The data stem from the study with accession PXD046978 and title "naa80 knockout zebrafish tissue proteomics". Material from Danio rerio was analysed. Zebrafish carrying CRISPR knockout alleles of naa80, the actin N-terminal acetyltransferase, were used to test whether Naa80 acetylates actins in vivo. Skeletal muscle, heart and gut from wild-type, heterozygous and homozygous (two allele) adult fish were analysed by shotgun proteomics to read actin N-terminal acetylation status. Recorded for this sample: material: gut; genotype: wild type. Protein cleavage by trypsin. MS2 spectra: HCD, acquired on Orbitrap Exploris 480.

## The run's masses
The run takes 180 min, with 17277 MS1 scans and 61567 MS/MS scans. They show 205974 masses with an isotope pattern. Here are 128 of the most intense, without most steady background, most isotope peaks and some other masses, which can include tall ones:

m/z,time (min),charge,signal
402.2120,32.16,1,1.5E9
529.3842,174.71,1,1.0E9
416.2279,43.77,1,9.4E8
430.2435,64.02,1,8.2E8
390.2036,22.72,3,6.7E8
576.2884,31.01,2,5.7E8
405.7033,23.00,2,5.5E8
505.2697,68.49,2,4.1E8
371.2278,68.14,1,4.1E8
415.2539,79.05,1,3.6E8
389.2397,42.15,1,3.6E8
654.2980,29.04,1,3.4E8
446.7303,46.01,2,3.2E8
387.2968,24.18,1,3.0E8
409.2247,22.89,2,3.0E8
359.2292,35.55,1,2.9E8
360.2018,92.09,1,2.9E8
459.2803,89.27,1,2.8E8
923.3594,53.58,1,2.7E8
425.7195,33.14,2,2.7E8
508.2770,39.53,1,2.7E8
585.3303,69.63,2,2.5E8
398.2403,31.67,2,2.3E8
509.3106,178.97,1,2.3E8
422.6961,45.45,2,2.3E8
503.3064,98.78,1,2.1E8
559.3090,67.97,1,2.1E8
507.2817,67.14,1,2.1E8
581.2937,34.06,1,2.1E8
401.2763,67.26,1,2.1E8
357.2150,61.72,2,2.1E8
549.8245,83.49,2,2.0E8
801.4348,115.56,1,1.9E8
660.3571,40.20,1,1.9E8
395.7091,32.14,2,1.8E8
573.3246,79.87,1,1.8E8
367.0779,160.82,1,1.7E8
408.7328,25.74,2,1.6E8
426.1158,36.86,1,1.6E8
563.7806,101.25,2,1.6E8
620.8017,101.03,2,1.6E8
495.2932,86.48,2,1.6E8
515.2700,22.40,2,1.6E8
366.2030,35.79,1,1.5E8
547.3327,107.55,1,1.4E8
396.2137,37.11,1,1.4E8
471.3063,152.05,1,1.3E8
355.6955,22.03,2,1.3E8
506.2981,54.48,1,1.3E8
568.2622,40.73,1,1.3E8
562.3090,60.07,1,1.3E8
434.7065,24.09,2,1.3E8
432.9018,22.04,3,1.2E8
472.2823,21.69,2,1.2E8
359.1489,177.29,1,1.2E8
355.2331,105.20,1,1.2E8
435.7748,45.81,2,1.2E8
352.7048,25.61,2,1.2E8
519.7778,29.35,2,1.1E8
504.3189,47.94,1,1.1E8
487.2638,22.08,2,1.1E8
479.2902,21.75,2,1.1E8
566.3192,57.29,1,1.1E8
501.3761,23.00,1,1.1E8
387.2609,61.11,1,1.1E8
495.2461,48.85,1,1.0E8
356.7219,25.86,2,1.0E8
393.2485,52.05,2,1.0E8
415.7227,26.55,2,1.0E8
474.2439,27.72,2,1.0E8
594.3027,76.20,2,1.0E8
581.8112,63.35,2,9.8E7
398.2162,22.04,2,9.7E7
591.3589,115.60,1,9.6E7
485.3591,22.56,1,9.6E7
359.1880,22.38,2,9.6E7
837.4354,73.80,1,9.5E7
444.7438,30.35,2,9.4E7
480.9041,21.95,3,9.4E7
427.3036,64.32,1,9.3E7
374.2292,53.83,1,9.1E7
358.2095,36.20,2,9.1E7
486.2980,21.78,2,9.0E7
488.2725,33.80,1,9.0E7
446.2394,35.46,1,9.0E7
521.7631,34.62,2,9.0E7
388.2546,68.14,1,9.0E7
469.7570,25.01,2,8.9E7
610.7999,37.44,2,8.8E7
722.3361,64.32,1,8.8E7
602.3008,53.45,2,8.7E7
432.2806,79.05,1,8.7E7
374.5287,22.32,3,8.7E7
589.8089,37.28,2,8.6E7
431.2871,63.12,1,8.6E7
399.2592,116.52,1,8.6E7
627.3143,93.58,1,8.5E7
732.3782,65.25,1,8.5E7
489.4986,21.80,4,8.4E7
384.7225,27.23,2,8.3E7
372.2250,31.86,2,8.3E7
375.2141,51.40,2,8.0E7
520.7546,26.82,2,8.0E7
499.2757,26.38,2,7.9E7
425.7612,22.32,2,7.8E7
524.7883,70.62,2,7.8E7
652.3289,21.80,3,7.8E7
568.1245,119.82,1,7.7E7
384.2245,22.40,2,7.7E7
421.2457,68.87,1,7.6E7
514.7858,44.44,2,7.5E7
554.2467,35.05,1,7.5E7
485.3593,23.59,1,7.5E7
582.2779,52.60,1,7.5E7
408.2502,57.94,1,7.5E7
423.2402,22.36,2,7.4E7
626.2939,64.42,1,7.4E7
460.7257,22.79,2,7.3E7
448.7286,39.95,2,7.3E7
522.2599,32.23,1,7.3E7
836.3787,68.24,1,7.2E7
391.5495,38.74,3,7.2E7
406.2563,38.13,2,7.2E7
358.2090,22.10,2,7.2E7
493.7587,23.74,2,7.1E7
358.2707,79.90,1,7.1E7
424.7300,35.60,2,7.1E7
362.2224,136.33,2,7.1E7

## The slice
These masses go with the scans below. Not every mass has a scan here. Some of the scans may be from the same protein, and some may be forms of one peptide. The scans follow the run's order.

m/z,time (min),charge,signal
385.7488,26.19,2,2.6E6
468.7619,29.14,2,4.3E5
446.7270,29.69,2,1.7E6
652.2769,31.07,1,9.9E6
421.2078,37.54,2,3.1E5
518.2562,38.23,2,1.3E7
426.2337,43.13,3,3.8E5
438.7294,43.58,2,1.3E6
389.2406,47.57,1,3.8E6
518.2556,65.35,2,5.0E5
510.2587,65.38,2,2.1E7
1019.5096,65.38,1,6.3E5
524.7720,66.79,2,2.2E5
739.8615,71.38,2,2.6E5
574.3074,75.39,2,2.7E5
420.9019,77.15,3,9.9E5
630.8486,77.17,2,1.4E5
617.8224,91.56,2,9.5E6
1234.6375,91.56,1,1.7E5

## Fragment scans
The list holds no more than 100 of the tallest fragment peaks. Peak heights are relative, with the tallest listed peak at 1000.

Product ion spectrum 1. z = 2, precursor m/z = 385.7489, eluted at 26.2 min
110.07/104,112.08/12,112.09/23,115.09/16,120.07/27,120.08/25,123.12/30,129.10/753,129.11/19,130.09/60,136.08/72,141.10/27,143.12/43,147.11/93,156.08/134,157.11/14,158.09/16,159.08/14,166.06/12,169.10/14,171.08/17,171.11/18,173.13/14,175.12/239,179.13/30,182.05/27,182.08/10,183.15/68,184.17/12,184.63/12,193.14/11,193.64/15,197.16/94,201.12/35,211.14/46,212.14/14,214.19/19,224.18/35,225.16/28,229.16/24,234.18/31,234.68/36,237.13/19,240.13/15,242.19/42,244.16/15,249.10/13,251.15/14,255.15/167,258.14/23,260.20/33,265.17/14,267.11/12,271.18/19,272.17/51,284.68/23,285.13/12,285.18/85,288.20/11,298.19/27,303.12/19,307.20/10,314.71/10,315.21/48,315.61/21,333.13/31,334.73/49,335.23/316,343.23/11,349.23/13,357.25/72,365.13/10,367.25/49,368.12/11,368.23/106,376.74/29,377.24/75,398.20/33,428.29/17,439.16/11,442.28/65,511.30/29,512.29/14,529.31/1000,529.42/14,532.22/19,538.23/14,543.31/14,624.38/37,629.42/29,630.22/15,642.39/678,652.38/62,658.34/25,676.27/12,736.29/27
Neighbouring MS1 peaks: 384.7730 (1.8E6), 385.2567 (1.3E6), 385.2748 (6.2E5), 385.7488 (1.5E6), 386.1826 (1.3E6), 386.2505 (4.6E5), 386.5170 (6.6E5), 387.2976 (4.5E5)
Suggested sequence: KLSGLPR, 0.99
From: L-lactate dehydrogenase A chain (ldha, Q9PVK5)
Assigned peaks: 175.12 y1+ | 272.17 y2+ | 442.28 y4+ | 529.31 y5+ | 642.39 y6+ | 242.19 b2+ | 157.11 y1-H2O+ | 158.09 y1-NH3+ | 255.15 y2-NH3+ | 367.25 y3-H2O+ | 511.30 y5-H2O+ | 512.29 y5-NH3+ | 624.38 y6-H2O+ | 224.18 b2-H2O+ | 225.16 b2-NH3+ | 368.23 b4-H2O+ | 214.19 a2+ | 376.74 precursor-H2O++ | 377.24 precursor-NH3++ | 143.12 internal GL-CO | 171.11 internal GL | 173.13 internal LS-CO | 183.15 internal LP-CO | 201.12 internal LS | 211.14 internal LP | 240.13 internal LSG-H2O | 258.14 internal LSG | 112.09 immonium R-NH3 | 129.11 immonium R

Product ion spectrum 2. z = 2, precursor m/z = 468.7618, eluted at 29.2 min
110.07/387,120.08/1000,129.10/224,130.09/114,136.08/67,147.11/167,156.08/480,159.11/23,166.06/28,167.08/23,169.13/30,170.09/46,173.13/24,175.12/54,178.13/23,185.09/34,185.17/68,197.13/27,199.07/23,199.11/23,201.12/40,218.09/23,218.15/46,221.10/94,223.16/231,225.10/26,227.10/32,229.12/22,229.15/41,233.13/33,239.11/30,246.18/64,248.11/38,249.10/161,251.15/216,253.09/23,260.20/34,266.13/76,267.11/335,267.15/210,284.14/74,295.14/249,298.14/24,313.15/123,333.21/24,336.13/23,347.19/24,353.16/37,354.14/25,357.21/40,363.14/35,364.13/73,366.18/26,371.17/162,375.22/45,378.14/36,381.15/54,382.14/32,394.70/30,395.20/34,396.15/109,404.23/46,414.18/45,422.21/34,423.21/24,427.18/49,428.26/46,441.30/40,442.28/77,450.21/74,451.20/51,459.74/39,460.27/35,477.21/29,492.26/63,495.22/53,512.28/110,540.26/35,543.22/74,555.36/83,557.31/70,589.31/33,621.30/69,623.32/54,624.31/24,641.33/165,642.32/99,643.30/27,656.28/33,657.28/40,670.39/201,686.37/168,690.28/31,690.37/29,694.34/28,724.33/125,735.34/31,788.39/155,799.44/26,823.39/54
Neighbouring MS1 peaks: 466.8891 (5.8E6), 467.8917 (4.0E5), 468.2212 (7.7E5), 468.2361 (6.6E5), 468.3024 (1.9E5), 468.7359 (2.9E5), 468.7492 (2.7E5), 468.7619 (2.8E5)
Suggested sequence: HLPEAELK, 0.65
From: Beta-ureidopropionase (upb1, Q7T395), if the peptide is right
Assigned peaks: 147.11 y1+ | 260.20 y2+ | 589.31 y5+ | 686.37 y6+ | 799.44 y7+ | 251.15 b2+ | 129.10 y1-H2O+ | 130.09 y1-NH3+ | 223.16 a2+ | 110.07 immonium H

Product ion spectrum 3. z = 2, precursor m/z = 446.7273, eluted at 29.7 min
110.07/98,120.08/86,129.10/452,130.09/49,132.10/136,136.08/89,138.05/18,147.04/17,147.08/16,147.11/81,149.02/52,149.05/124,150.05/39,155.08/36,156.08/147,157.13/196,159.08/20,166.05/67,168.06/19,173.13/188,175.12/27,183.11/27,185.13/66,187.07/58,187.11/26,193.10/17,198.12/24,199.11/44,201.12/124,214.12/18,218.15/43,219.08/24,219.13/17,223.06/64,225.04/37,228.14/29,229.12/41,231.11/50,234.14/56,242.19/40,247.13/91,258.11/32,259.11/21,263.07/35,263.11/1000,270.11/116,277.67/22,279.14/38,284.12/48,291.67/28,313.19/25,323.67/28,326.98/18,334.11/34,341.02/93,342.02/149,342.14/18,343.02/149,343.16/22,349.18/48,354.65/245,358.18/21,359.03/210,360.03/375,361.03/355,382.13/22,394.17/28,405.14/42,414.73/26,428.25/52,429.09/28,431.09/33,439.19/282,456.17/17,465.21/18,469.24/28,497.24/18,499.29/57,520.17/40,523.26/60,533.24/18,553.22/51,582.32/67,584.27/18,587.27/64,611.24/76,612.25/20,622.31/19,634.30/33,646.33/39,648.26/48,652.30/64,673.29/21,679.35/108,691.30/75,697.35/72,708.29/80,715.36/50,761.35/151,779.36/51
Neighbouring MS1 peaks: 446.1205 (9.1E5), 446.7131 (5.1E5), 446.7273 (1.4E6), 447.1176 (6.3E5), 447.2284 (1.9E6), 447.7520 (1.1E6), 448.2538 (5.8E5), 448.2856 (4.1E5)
Suggested sequence: LKGEAM[+15.9949]DL, 0.80
From: L-lactate dehydrogenase A chain (ldha, Q9PVK5), if the peptide is right
Assigned peaks: 132.10 y1+ | 247.13 y2+ | 394.17 y3+ | 465.21 y4+ | 779.36 y7+ | 242.19 b2+ | 428.25 b4+ | 499.29 b5+ | 646.33 b6+ | 323.67 b6++ | 761.35 b7+ | 229.12 y2-H2O+ | 587.27 y6-CH4SO+ | 715.36 y7-CH4SO+ | 582.32 b6-CH4SO+ | 697.35 b7-CH4SO+ | 414.73 precursor-CH4SO++

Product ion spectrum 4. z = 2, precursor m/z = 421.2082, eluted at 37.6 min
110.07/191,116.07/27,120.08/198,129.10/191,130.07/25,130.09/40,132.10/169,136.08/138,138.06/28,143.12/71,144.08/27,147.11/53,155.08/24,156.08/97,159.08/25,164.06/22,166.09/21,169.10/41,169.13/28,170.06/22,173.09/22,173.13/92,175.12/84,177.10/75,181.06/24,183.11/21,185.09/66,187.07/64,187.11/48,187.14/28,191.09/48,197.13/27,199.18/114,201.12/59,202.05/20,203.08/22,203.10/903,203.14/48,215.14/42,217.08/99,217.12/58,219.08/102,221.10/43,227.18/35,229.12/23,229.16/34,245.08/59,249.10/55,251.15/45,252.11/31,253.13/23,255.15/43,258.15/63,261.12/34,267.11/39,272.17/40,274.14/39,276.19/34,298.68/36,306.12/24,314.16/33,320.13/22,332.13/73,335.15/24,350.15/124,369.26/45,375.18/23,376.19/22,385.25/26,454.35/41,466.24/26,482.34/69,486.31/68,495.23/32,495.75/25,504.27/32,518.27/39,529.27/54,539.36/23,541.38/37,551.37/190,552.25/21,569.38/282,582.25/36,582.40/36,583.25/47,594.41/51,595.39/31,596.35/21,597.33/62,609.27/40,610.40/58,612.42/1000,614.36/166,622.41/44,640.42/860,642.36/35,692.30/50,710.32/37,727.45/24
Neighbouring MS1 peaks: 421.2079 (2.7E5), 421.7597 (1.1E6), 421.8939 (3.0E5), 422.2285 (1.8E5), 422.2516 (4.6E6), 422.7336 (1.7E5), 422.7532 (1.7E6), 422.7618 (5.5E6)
Suggested sequence: DEIHGGTL, 0.60
From: Beta-ureidopropionase (upb1, Q7T395), if the peptide is right
Assigned peaks: 132.10 y1+ | 597.33 y6+ | 245.08 b2+ | 495.23 b4+ | 552.25 b5+ | 609.27 b6+ | 710.32 b7+ | 215.14 y2-H2O+ | 466.24 y5-H2O+ | 692.30 b7-H2O+ | 217.08 a2+ | 110.07 immonium H

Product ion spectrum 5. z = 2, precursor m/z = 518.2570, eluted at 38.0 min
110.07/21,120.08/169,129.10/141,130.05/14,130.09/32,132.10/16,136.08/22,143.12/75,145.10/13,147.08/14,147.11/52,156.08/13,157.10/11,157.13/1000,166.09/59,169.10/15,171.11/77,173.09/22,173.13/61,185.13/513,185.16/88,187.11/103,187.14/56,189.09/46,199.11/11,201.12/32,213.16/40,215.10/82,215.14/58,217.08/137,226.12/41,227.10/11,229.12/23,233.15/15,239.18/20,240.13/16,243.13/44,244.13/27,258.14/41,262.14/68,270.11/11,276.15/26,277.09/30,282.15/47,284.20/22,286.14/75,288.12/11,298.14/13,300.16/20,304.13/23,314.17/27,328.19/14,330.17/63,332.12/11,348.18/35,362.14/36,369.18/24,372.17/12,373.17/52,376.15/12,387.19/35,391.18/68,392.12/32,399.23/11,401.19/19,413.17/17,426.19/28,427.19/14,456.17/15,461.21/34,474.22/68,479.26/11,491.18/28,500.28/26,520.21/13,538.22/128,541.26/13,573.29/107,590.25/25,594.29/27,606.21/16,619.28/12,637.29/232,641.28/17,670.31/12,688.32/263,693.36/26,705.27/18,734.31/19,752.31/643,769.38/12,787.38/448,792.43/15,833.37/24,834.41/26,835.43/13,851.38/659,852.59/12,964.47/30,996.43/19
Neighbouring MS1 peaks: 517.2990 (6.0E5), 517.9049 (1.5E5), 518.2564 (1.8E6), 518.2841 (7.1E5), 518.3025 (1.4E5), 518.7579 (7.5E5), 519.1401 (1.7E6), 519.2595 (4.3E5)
Suggested sequence: ALVDVM[+15.9949]EDK, 0.99
From: L-lactate dehydrogenase A chain (ldha, Q9PVK5)
Assigned peaks: 147.11 y1+ | 262.14 y2+ | 391.18 y3+ | 538.22 y4+ | 637.29 y5+ | 752.31 y6+ | 851.38 y7+ | 426.19 y7++ | 964.47 y8+ | 185.13 b2+ | 284.20 b3+ | 399.23 b4+ | 129.10 y1-H2O+ | 130.09 y1-NH3+ | 244.13 y2-H2O+ | 373.17 y3-H2O+ | 520.21 y4-H2O+ | 573.29 y5-CH4SO+ | 619.28 y5-H2O+ | 688.32 y6-CH4SO+ | 734.31 y6-H2O+ | 787.38 y7-CH4SO+ | 833.37 y7-H2O+ | 474.22 y8-NH3++ | 157.13 a2+ | 187.11 internal VD-CO | 213.16 internal LV | 215.10 internal VD | 277.09 internal M[+15.9949]E | 314.17 internal VDV | 328.19 internal LVD | 362.14 internal DVM[+15.9949] | 376.15 internal VM[+15.9949]E | 461.21 internal VDVM[+15.9949] | 491.18 internal DVM[+15.9949]E

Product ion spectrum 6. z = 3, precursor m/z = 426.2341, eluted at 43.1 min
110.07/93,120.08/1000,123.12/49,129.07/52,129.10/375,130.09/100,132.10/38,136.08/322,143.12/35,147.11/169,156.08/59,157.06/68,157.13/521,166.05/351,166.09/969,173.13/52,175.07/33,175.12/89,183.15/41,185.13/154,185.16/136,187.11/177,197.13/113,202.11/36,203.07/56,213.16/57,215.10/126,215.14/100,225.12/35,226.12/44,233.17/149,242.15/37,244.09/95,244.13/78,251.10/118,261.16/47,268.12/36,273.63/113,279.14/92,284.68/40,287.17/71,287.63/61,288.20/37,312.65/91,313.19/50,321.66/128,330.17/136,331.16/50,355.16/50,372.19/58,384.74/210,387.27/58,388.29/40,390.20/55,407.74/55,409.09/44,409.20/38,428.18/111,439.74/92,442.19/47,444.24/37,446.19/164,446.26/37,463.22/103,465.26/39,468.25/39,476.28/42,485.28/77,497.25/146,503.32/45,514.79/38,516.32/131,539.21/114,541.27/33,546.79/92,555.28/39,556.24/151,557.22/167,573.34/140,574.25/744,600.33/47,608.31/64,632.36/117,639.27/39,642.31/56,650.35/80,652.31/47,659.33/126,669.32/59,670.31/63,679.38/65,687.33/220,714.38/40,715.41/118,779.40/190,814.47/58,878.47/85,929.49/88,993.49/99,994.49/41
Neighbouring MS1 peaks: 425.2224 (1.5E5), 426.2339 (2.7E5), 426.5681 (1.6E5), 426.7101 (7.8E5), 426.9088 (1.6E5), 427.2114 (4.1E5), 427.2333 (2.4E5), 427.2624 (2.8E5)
Compared with scan 5, this peptide measures about 241.18 Da heavier. Recurring here: scan 5's b2+ and y1+. Moved by the same mass: scan 5's y2+ to 503.32 (y4+ here), y3+ to 632.36 (y5+ here), y4+ to 779.40 (y6+ here), y5+ to 878.47 (y7+ here), y6+ to 993.49 (y8+ here).
Suggested sequence: ALVDVM[+15.9949]EDKLK, 0.95
From: L-lactate dehydrogenase A chain (ldha, Q9PVK5)
Assigned peaks: 147.11 y1+ | 388.29 y3+ | 503.32 y4+ | 632.36 y5+ | 779.40 y6+ | 390.20 y6++ | 878.47 y7+ | 439.74 y7++ | 993.49 y8+ | 497.25 y8++ | 546.79 y9++ | 185.13 b2+ | 129.10 y1-H2O+ | 130.09 y1-NH3+ | 715.41 y6-CH4SO+ | 814.47 y7-CH4SO+ | 407.74 y7-CH4SO++ | 514.79 y9-CH4SO++ | 157.13 a2+

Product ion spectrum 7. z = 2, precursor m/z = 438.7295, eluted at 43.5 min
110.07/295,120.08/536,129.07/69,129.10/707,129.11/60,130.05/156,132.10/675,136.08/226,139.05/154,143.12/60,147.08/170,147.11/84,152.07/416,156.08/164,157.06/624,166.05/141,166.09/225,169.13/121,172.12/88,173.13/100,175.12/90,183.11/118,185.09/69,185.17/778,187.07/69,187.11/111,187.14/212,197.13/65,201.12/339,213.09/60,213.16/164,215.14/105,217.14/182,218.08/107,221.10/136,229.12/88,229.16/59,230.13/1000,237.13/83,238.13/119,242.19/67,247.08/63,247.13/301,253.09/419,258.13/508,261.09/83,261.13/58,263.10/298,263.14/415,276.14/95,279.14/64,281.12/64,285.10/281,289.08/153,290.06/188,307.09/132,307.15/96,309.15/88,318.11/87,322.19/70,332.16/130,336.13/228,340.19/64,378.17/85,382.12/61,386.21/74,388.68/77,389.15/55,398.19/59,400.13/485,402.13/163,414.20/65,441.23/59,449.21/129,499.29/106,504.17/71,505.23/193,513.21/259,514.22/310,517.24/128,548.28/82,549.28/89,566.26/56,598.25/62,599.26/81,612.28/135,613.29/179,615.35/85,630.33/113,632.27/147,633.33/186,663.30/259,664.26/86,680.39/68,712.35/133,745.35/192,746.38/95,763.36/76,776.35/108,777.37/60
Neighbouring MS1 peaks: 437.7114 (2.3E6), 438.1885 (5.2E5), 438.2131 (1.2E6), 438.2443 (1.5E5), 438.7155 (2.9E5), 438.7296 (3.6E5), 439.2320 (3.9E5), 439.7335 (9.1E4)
Suggested sequence: LKGEAMDL, 0.75
From: L-lactate dehydrogenase A chain (ldha, Q9PVK5), if the peptide is right
Assigned peaks: 132.10 y1+ | 247.13 y2+ | 378.17 y3+ | 449.21 y4+ | 763.36 y7+ | 242.19 b2+ | 499.29 b5+ | 630.33 b6+ | 745.35 b7+ | 229.12 y2-H2O+

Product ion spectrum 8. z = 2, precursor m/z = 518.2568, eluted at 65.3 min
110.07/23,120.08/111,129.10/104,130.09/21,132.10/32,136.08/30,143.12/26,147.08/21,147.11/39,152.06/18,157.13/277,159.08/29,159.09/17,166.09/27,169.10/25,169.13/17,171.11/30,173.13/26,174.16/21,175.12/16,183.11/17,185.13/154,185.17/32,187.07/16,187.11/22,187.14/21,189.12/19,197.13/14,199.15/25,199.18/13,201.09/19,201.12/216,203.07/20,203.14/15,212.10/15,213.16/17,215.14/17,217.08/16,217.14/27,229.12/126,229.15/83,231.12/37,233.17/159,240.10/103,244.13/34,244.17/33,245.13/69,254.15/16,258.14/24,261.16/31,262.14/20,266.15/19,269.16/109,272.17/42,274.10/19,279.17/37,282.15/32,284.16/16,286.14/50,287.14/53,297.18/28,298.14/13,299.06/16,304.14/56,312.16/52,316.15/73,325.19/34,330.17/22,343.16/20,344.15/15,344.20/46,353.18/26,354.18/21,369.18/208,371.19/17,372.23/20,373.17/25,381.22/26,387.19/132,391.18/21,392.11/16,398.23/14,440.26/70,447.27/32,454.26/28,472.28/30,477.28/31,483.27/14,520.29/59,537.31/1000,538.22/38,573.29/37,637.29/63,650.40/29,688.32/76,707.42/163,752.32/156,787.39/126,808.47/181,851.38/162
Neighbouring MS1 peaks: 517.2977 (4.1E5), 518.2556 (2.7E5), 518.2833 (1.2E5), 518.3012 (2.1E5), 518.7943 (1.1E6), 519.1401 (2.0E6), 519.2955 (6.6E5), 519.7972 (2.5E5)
Same precursor as scan 5, but 27 min later. The peaks in common include that scan's b2+, y1+, y2+, y3+, y4+, y5+, y6+ and y7+.
Suggested sequence: ALVDVM[+15.9949]EDK, 0.99
From: L-lactate dehydrogenase A chain (ldha, Q9PVK5)
Assigned peaks: 147.11 y1+ | 262.14 y2+ | 391.18 y3+ | 538.22 y4+ | 637.29 y5+ | 752.32 y6+ | 851.38 y7+ | 185.13 b2+ | 129.10 y1-H2O+ | 130.09 y1-NH3+ | 244.13 y2-H2O+ | 373.17 y3-H2O+ | 573.29 y5-CH4SO+ | 688.32 y6-CH4SO+ | 787.39 y7-CH4SO+ | 381.22 b4-H2O+ | 157.13 a2+

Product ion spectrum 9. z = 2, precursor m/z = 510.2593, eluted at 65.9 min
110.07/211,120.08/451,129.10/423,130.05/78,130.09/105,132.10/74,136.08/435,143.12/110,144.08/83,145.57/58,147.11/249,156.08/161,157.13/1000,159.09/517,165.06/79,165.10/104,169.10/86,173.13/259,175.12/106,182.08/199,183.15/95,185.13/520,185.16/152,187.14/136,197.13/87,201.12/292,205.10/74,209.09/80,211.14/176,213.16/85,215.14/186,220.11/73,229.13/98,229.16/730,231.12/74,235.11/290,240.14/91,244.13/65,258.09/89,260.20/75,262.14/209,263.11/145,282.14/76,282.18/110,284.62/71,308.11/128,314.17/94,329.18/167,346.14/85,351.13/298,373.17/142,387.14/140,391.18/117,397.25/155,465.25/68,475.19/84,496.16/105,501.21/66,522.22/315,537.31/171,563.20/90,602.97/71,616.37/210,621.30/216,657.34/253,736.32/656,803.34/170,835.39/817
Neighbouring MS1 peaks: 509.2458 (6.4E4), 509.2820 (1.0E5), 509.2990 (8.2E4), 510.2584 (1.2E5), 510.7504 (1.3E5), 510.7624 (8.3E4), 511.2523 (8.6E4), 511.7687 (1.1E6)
Relative to scan 8, this peptide measures about 16.00 Da lighter. Recurring here: scan 8's b2+, y1+, y2+ and y3+. Moved by the same mass: that scan's y4+ to 522.22, y5+ to 621.30, y6+ to 736.32, y7+ to 835.39.
Suggested sequence: ALVDVMEDK, 0.99
From: L-lactate dehydrogenase A chain (ldha, Q9PVK5)
Assigned peaks: 147.11 y1+ | 262.14 y2+ | 391.18 y3+ | 522.22 y4+ | 621.30 y5+ | 736.32 y6+ | 835.39 y7+ | 185.13 b2+ | 129.10 y1-H2O+ | 130.09 y1-NH3+ | 244.13 y2-H2O+ | 373.17 y3-H2O+ | 157.13 a2+ | 314.17 internal VDV | 346.14 internal DVM | 475.19 internal DVME

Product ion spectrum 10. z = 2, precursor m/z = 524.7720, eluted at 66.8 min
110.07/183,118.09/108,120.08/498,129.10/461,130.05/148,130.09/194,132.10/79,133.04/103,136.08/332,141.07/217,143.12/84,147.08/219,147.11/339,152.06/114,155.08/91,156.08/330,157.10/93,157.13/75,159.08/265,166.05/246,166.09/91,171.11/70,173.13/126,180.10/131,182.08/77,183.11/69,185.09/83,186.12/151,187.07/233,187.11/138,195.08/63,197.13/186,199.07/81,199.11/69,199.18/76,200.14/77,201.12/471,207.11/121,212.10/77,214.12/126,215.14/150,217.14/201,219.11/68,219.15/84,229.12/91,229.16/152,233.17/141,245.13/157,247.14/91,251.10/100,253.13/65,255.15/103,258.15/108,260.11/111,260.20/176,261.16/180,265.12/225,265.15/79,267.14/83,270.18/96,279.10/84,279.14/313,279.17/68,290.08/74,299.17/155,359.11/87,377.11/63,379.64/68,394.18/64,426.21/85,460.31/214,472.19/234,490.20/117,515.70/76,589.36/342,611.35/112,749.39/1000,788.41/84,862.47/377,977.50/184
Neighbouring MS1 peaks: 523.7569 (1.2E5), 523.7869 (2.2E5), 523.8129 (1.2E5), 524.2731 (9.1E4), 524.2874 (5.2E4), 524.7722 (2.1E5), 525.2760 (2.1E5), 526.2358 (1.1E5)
Suggested sequence: ADLC[+57.0215]ESILK, 0.99
From: L-lactate dehydrogenase A chain (ldha, Q9PVK5)
Assigned peaks: 147.11 y1+ | 260.20 y2+ | 460.31 y4+ | 589.36 y5+ | 749.39 y6+ | 862.47 y7+ | 977.50 y8+ | 187.07 b2+ | 129.10 y1-H2O+ | 130.09 y1-NH3+ | 159.08 a2+ | 359.11 internal C[+57.0215]ES-H2O | 377.11 internal C[+57.0215]ES | 490.20 internal LC[+57.0215]ES | 133.04 immonium C(cam)

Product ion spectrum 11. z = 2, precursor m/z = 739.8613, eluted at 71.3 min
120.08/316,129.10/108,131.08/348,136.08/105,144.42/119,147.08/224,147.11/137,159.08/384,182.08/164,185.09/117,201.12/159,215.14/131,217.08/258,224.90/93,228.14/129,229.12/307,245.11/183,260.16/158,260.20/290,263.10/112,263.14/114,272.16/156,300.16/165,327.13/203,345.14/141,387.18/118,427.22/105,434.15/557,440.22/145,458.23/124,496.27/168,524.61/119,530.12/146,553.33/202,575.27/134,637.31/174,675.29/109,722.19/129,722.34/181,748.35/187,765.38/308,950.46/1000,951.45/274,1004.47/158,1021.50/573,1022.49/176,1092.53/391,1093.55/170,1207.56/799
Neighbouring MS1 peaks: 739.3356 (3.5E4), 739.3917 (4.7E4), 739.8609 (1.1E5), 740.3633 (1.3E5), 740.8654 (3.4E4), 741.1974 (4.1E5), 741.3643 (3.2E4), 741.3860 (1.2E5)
Suggested sequence: SAIDAAGQQDFDLK, 0.99
From: Beta-ureidopropionase (upb1, Q7T395)
Assigned peaks: 147.11 y1+ | 260.20 y2+ | 637.31 y5+ | 765.38 y6+ | 950.46 y8+ | 1021.50 y9+ | 1092.53 y10+ | 1207.56 y11+ | 159.08 b2+ | 272.16 b3+ | 387.18 b4+ | 458.23 b5+ | 129.10 y1-H2O+ | 748.35 y6-NH3+ | 1004.47 y9-NH3+ | 440.22 b5-H2O+ | 131.08 a2+ | 201.12 internal ID-CO | 229.12 internal ID | 263.10 internal DF | 300.16 internal AID | 120.08 immonium F

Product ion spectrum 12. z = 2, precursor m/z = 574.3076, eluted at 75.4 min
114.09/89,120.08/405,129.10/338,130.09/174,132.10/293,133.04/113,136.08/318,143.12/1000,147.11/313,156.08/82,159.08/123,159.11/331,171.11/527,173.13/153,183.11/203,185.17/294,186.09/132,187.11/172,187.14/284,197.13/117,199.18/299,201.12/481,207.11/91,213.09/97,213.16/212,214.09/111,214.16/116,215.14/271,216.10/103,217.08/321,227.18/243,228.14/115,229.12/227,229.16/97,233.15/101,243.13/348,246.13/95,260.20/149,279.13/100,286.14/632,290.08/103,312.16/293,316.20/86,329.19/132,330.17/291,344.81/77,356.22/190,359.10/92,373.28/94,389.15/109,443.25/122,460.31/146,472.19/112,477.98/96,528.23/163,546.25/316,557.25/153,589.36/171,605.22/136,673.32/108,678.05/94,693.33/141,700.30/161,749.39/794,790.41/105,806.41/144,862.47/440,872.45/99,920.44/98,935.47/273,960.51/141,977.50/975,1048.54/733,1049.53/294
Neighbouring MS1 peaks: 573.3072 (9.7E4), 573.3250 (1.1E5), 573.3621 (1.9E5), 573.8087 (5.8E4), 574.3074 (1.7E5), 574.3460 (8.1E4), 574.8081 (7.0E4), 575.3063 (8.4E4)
Compared with scan 10, the neutral mass is about 99.07 Da heavier. The peaks in common include scan 10's y1+, y2+, y4+, y5+, y6+, y7+ and y8+. Shifted by that mass: that scan's b2+ to 286.14 (b3+ here).
Suggested sequence: VADLC[+57.0215]ESILK, 0.99
From: L-lactate dehydrogenase A chain (ldha, Q9PVK5)
Assigned peaks: 147.11 y1+ | 260.20 y2+ | 373.28 y3+ | 460.31 y4+ | 589.36 y5+ | 749.39 y6+ | 862.47 y7+ | 977.50 y8+ | 1048.54 y9+ | 171.11 b2+ | 286.14 b3+ | 129.10 y1-H2O+ | 130.09 y1-NH3+ | 143.12 a2+ | 312.16 internal ESI-H2O | 330.17 internal ESI | 389.15 internal DLC[+57.0215] | 443.25 internal ESIL | 133.04 immonium C(cam)

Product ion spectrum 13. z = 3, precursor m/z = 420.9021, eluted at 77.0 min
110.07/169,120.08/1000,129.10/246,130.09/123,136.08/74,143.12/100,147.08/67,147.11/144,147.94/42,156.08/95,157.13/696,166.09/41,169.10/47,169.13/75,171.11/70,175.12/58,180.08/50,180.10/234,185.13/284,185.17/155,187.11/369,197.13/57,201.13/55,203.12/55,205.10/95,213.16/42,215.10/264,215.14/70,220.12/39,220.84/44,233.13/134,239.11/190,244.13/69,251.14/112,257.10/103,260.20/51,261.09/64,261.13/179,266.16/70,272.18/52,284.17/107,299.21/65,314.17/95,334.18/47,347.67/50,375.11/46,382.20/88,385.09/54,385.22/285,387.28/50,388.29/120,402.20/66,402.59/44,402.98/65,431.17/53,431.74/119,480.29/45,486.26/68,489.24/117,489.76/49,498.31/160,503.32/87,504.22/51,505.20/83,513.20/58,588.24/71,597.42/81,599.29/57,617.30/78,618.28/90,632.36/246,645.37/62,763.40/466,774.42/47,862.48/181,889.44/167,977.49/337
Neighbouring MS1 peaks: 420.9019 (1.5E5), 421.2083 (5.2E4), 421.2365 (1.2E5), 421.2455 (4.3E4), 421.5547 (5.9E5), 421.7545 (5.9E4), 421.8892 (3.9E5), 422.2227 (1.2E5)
Relative to scan 6, this peptide measures about 16.00 Da lighter. Recurring here: that scan's b2+, y1+, y3+, y4+ and y5+. Shifted by that mass, divided by the ion's charge: that scan's y6+ to 763.40, y6++ to 382.20, y7+ to 862.48, y7++ to 431.74, y8+ to 977.49.
Suggested sequence: ALVDVMEDKLK, 0.99
From: L-lactate dehydrogenase A chain (ldha, Q9PVK5)
Assigned peaks: 147.11 y1+ | 260.20 y2+ | 388.29 y3+ | 503.32 y4+ | 632.36 y5+ | 763.40 y6+ | 382.20 y6++ | 862.48 y7+ | 431.74 y7++ | 977.49 y8+ | 489.24 y8++ | 185.13 b2+ | 129.10 y1-H2O+ | 130.09 y1-NH3+ | 157.13 a2+

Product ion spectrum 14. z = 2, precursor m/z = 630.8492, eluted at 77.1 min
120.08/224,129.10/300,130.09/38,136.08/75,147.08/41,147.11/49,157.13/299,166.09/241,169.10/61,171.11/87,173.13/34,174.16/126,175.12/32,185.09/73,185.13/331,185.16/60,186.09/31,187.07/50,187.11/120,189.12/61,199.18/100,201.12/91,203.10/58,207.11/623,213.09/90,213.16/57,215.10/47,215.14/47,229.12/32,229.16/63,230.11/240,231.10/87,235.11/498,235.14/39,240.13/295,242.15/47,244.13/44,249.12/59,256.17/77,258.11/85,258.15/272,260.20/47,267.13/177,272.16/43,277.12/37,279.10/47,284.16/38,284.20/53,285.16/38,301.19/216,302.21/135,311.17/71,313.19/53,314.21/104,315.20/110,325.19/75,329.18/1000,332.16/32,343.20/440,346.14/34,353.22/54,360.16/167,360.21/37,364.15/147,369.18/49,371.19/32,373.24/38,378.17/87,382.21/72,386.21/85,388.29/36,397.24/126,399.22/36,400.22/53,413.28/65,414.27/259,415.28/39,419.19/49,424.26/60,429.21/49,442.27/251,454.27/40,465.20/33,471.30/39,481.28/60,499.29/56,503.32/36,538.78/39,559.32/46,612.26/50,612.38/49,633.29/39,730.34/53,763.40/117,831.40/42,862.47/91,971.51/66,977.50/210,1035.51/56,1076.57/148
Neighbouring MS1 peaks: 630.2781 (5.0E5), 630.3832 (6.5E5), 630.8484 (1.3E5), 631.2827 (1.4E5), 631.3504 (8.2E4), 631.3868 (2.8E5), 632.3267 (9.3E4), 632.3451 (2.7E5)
The same neutral mass as scan 13, at another charge and at about the same time. Shared peaks include that scan's y1+, y2+, y3+, y4+, y6+, y6++, y7+ and y8+.
Suggested sequence: ALVDVMEDKLK, 0.90
From: L-lactate dehydrogenase A chain (ldha, Q9PVK5)
Assigned peaks: 147.11 y1+ | 260.20 y2+ | 388.29 y3+ | 503.32 y4+ | 763.40 y6+ | 382.21 y6++ | 862.47 y7+ | 977.50 y8+ | 1076.57 y9+ | 538.78 y9++ | 185.13 b2+ | 284.20 b3+ | 399.22 b4+ | 129.10 y1-H2O+ | 130.09 y1-NH3+ | 157.13 a2+

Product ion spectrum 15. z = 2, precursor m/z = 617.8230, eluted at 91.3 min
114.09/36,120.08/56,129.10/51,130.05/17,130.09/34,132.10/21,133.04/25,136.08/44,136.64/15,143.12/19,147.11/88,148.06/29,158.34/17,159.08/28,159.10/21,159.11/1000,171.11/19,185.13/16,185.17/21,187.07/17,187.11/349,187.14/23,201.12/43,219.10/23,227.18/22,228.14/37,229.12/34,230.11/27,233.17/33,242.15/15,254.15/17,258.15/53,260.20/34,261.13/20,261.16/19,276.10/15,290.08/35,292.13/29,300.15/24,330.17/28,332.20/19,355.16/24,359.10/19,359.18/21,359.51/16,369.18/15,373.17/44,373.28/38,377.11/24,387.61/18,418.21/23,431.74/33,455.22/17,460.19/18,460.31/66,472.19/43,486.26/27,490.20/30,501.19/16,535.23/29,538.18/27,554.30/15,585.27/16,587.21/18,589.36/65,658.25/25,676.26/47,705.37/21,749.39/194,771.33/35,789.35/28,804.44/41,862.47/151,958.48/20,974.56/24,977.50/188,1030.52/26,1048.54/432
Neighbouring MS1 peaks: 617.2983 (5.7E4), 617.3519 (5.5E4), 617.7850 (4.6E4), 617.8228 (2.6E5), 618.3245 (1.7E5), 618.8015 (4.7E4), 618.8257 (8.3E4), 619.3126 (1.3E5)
Compared with scan 12, the neutral mass is about 87.03 Da heavier. Shared peaks include scan 12's y2+, y3+, y4+, y5+, y6+, y7+, y8+ and y9+. Shifted by that mass: that scan's b2+ to 258.15 (b3+ here), b3+ to 373.17 (b4+ here).
Suggested sequence: SVADLC[+57.0215]ESILK, 0.99
From: L-lactate dehydrogenase A chain (ldha, Q9PVK5)
Assigned peaks: 147.11 y1+ | 260.20 y2+ | 373.28 y3+ | 460.31 y4+ | 589.36 y5+ | 749.39 y6+ | 862.47 y7+ | 431.74 y7++ | 977.50 y8+ | 1048.54 y9+ | 187.11 b2+ | 258.15 b3+ | 373.17 b4+ | 486.26 b5+ | 129.10 y1-H2O+ | 130.09 y1-NH3+ | 1030.52 y9-H2O+ | 355.16 b4-H2O+ | 159.11 a2+ | 143.12 internal VA-CO | 159.08 internal AD-CO | 171.11 internal VA | 187.07 internal AD | 201.12 internal SI | 227.18 internal IL | 229.12 internal DL | 290.08 internal C[+57.0215]E | 300.15 internal ADL | 330.17 internal ESI | 460.19 internal ADLC[+57.0215] | 490.20 internal LC[+57.0215]ES | 133.04 immonium C(cam)

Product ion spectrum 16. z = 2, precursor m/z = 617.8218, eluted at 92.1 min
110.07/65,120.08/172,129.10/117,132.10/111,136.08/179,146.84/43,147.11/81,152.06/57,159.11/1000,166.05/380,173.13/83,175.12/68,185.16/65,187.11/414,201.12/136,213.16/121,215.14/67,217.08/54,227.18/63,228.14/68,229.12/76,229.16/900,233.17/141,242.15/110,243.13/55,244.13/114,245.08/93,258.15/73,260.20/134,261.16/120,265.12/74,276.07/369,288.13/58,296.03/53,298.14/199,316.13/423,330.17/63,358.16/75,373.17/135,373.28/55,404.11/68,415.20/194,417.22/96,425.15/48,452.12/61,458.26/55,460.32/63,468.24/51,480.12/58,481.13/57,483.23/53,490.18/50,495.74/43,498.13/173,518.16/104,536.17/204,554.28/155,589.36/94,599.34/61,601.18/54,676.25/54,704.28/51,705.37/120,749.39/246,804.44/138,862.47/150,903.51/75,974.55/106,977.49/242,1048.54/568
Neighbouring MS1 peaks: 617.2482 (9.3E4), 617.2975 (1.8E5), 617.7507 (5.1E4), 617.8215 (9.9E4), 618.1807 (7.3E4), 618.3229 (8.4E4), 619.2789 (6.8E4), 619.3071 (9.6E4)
Same precursor as scan 15. Recurring here: that scan's y1+, y2+, y3+, y4+, y5+, y6+, y7+ and y9+.
Suggested sequence: SVADLC[+57.0215]ESILK, 0.99
From: L-lactate dehydrogenase A chain (ldha, Q9PVK5)
Assigned peaks: 147.11 y1+ | 260.20 y2+ | 373.28 y3+ | 460.32 y4+ | 589.36 y5+ | 749.39 y6+ | 862.47 y7+ | 1048.54 y9+ | 187.11 b2+ | 258.15 b3+ | 373.17 b4+ | 129.10 y1-H2O+ | 468.24 b5-H2O+ | 159.11 a2+ | 330.17 internal ESI

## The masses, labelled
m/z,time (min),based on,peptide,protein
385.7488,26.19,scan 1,KLSGLPR,ldha
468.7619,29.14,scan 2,HLPEAELK (uncertain),"upb1, if the peptide is right"
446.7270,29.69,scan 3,LKGEAM[+15.9949]DL (uncertain),"ldha, if the peptide is right"
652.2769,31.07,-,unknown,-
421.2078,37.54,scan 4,DEIHGGTL (uncertain),"upb1, if the peptide is right"
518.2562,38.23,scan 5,ALVDVM[+15.9949]EDK,ldha
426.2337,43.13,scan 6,ALVDVM[+15.9949]EDKLK,ldha
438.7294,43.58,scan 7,LKGEAMDL (uncertain),"ldha, if the peptide is right"
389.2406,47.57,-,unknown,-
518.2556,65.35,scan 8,ALVDVM[+15.9949]EDK,ldha
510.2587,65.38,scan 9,ALVDVMEDK,ldha
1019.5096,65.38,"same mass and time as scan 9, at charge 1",ALVDVMEDK,ldha
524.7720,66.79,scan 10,ADLC[+57.0215]ESILK,ldha
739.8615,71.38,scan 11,SAIDAAGQQDFDLK,upb1
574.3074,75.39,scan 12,VADLC[+57.0215]ESILK,ldha
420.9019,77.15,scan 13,ALVDVMEDKLK,ldha
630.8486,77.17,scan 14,ALVDVMEDKLK,ldha
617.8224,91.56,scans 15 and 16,SVADLC[+57.0215]ESILK,ldha
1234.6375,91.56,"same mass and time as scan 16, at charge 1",SVADLC[+57.0215]ESILK,ldha

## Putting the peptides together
- Scans 1, 5, 6, 8, 9, 10, 12, 13, 14, 15 and 16: 6 peptides of L-lactate dehydrogenase A chain (ldha, Q9PVK5). These scans cover residues 50-60, 150-156 and 256-266 of its 333 residues. Scans 3 and 7 may belong here too.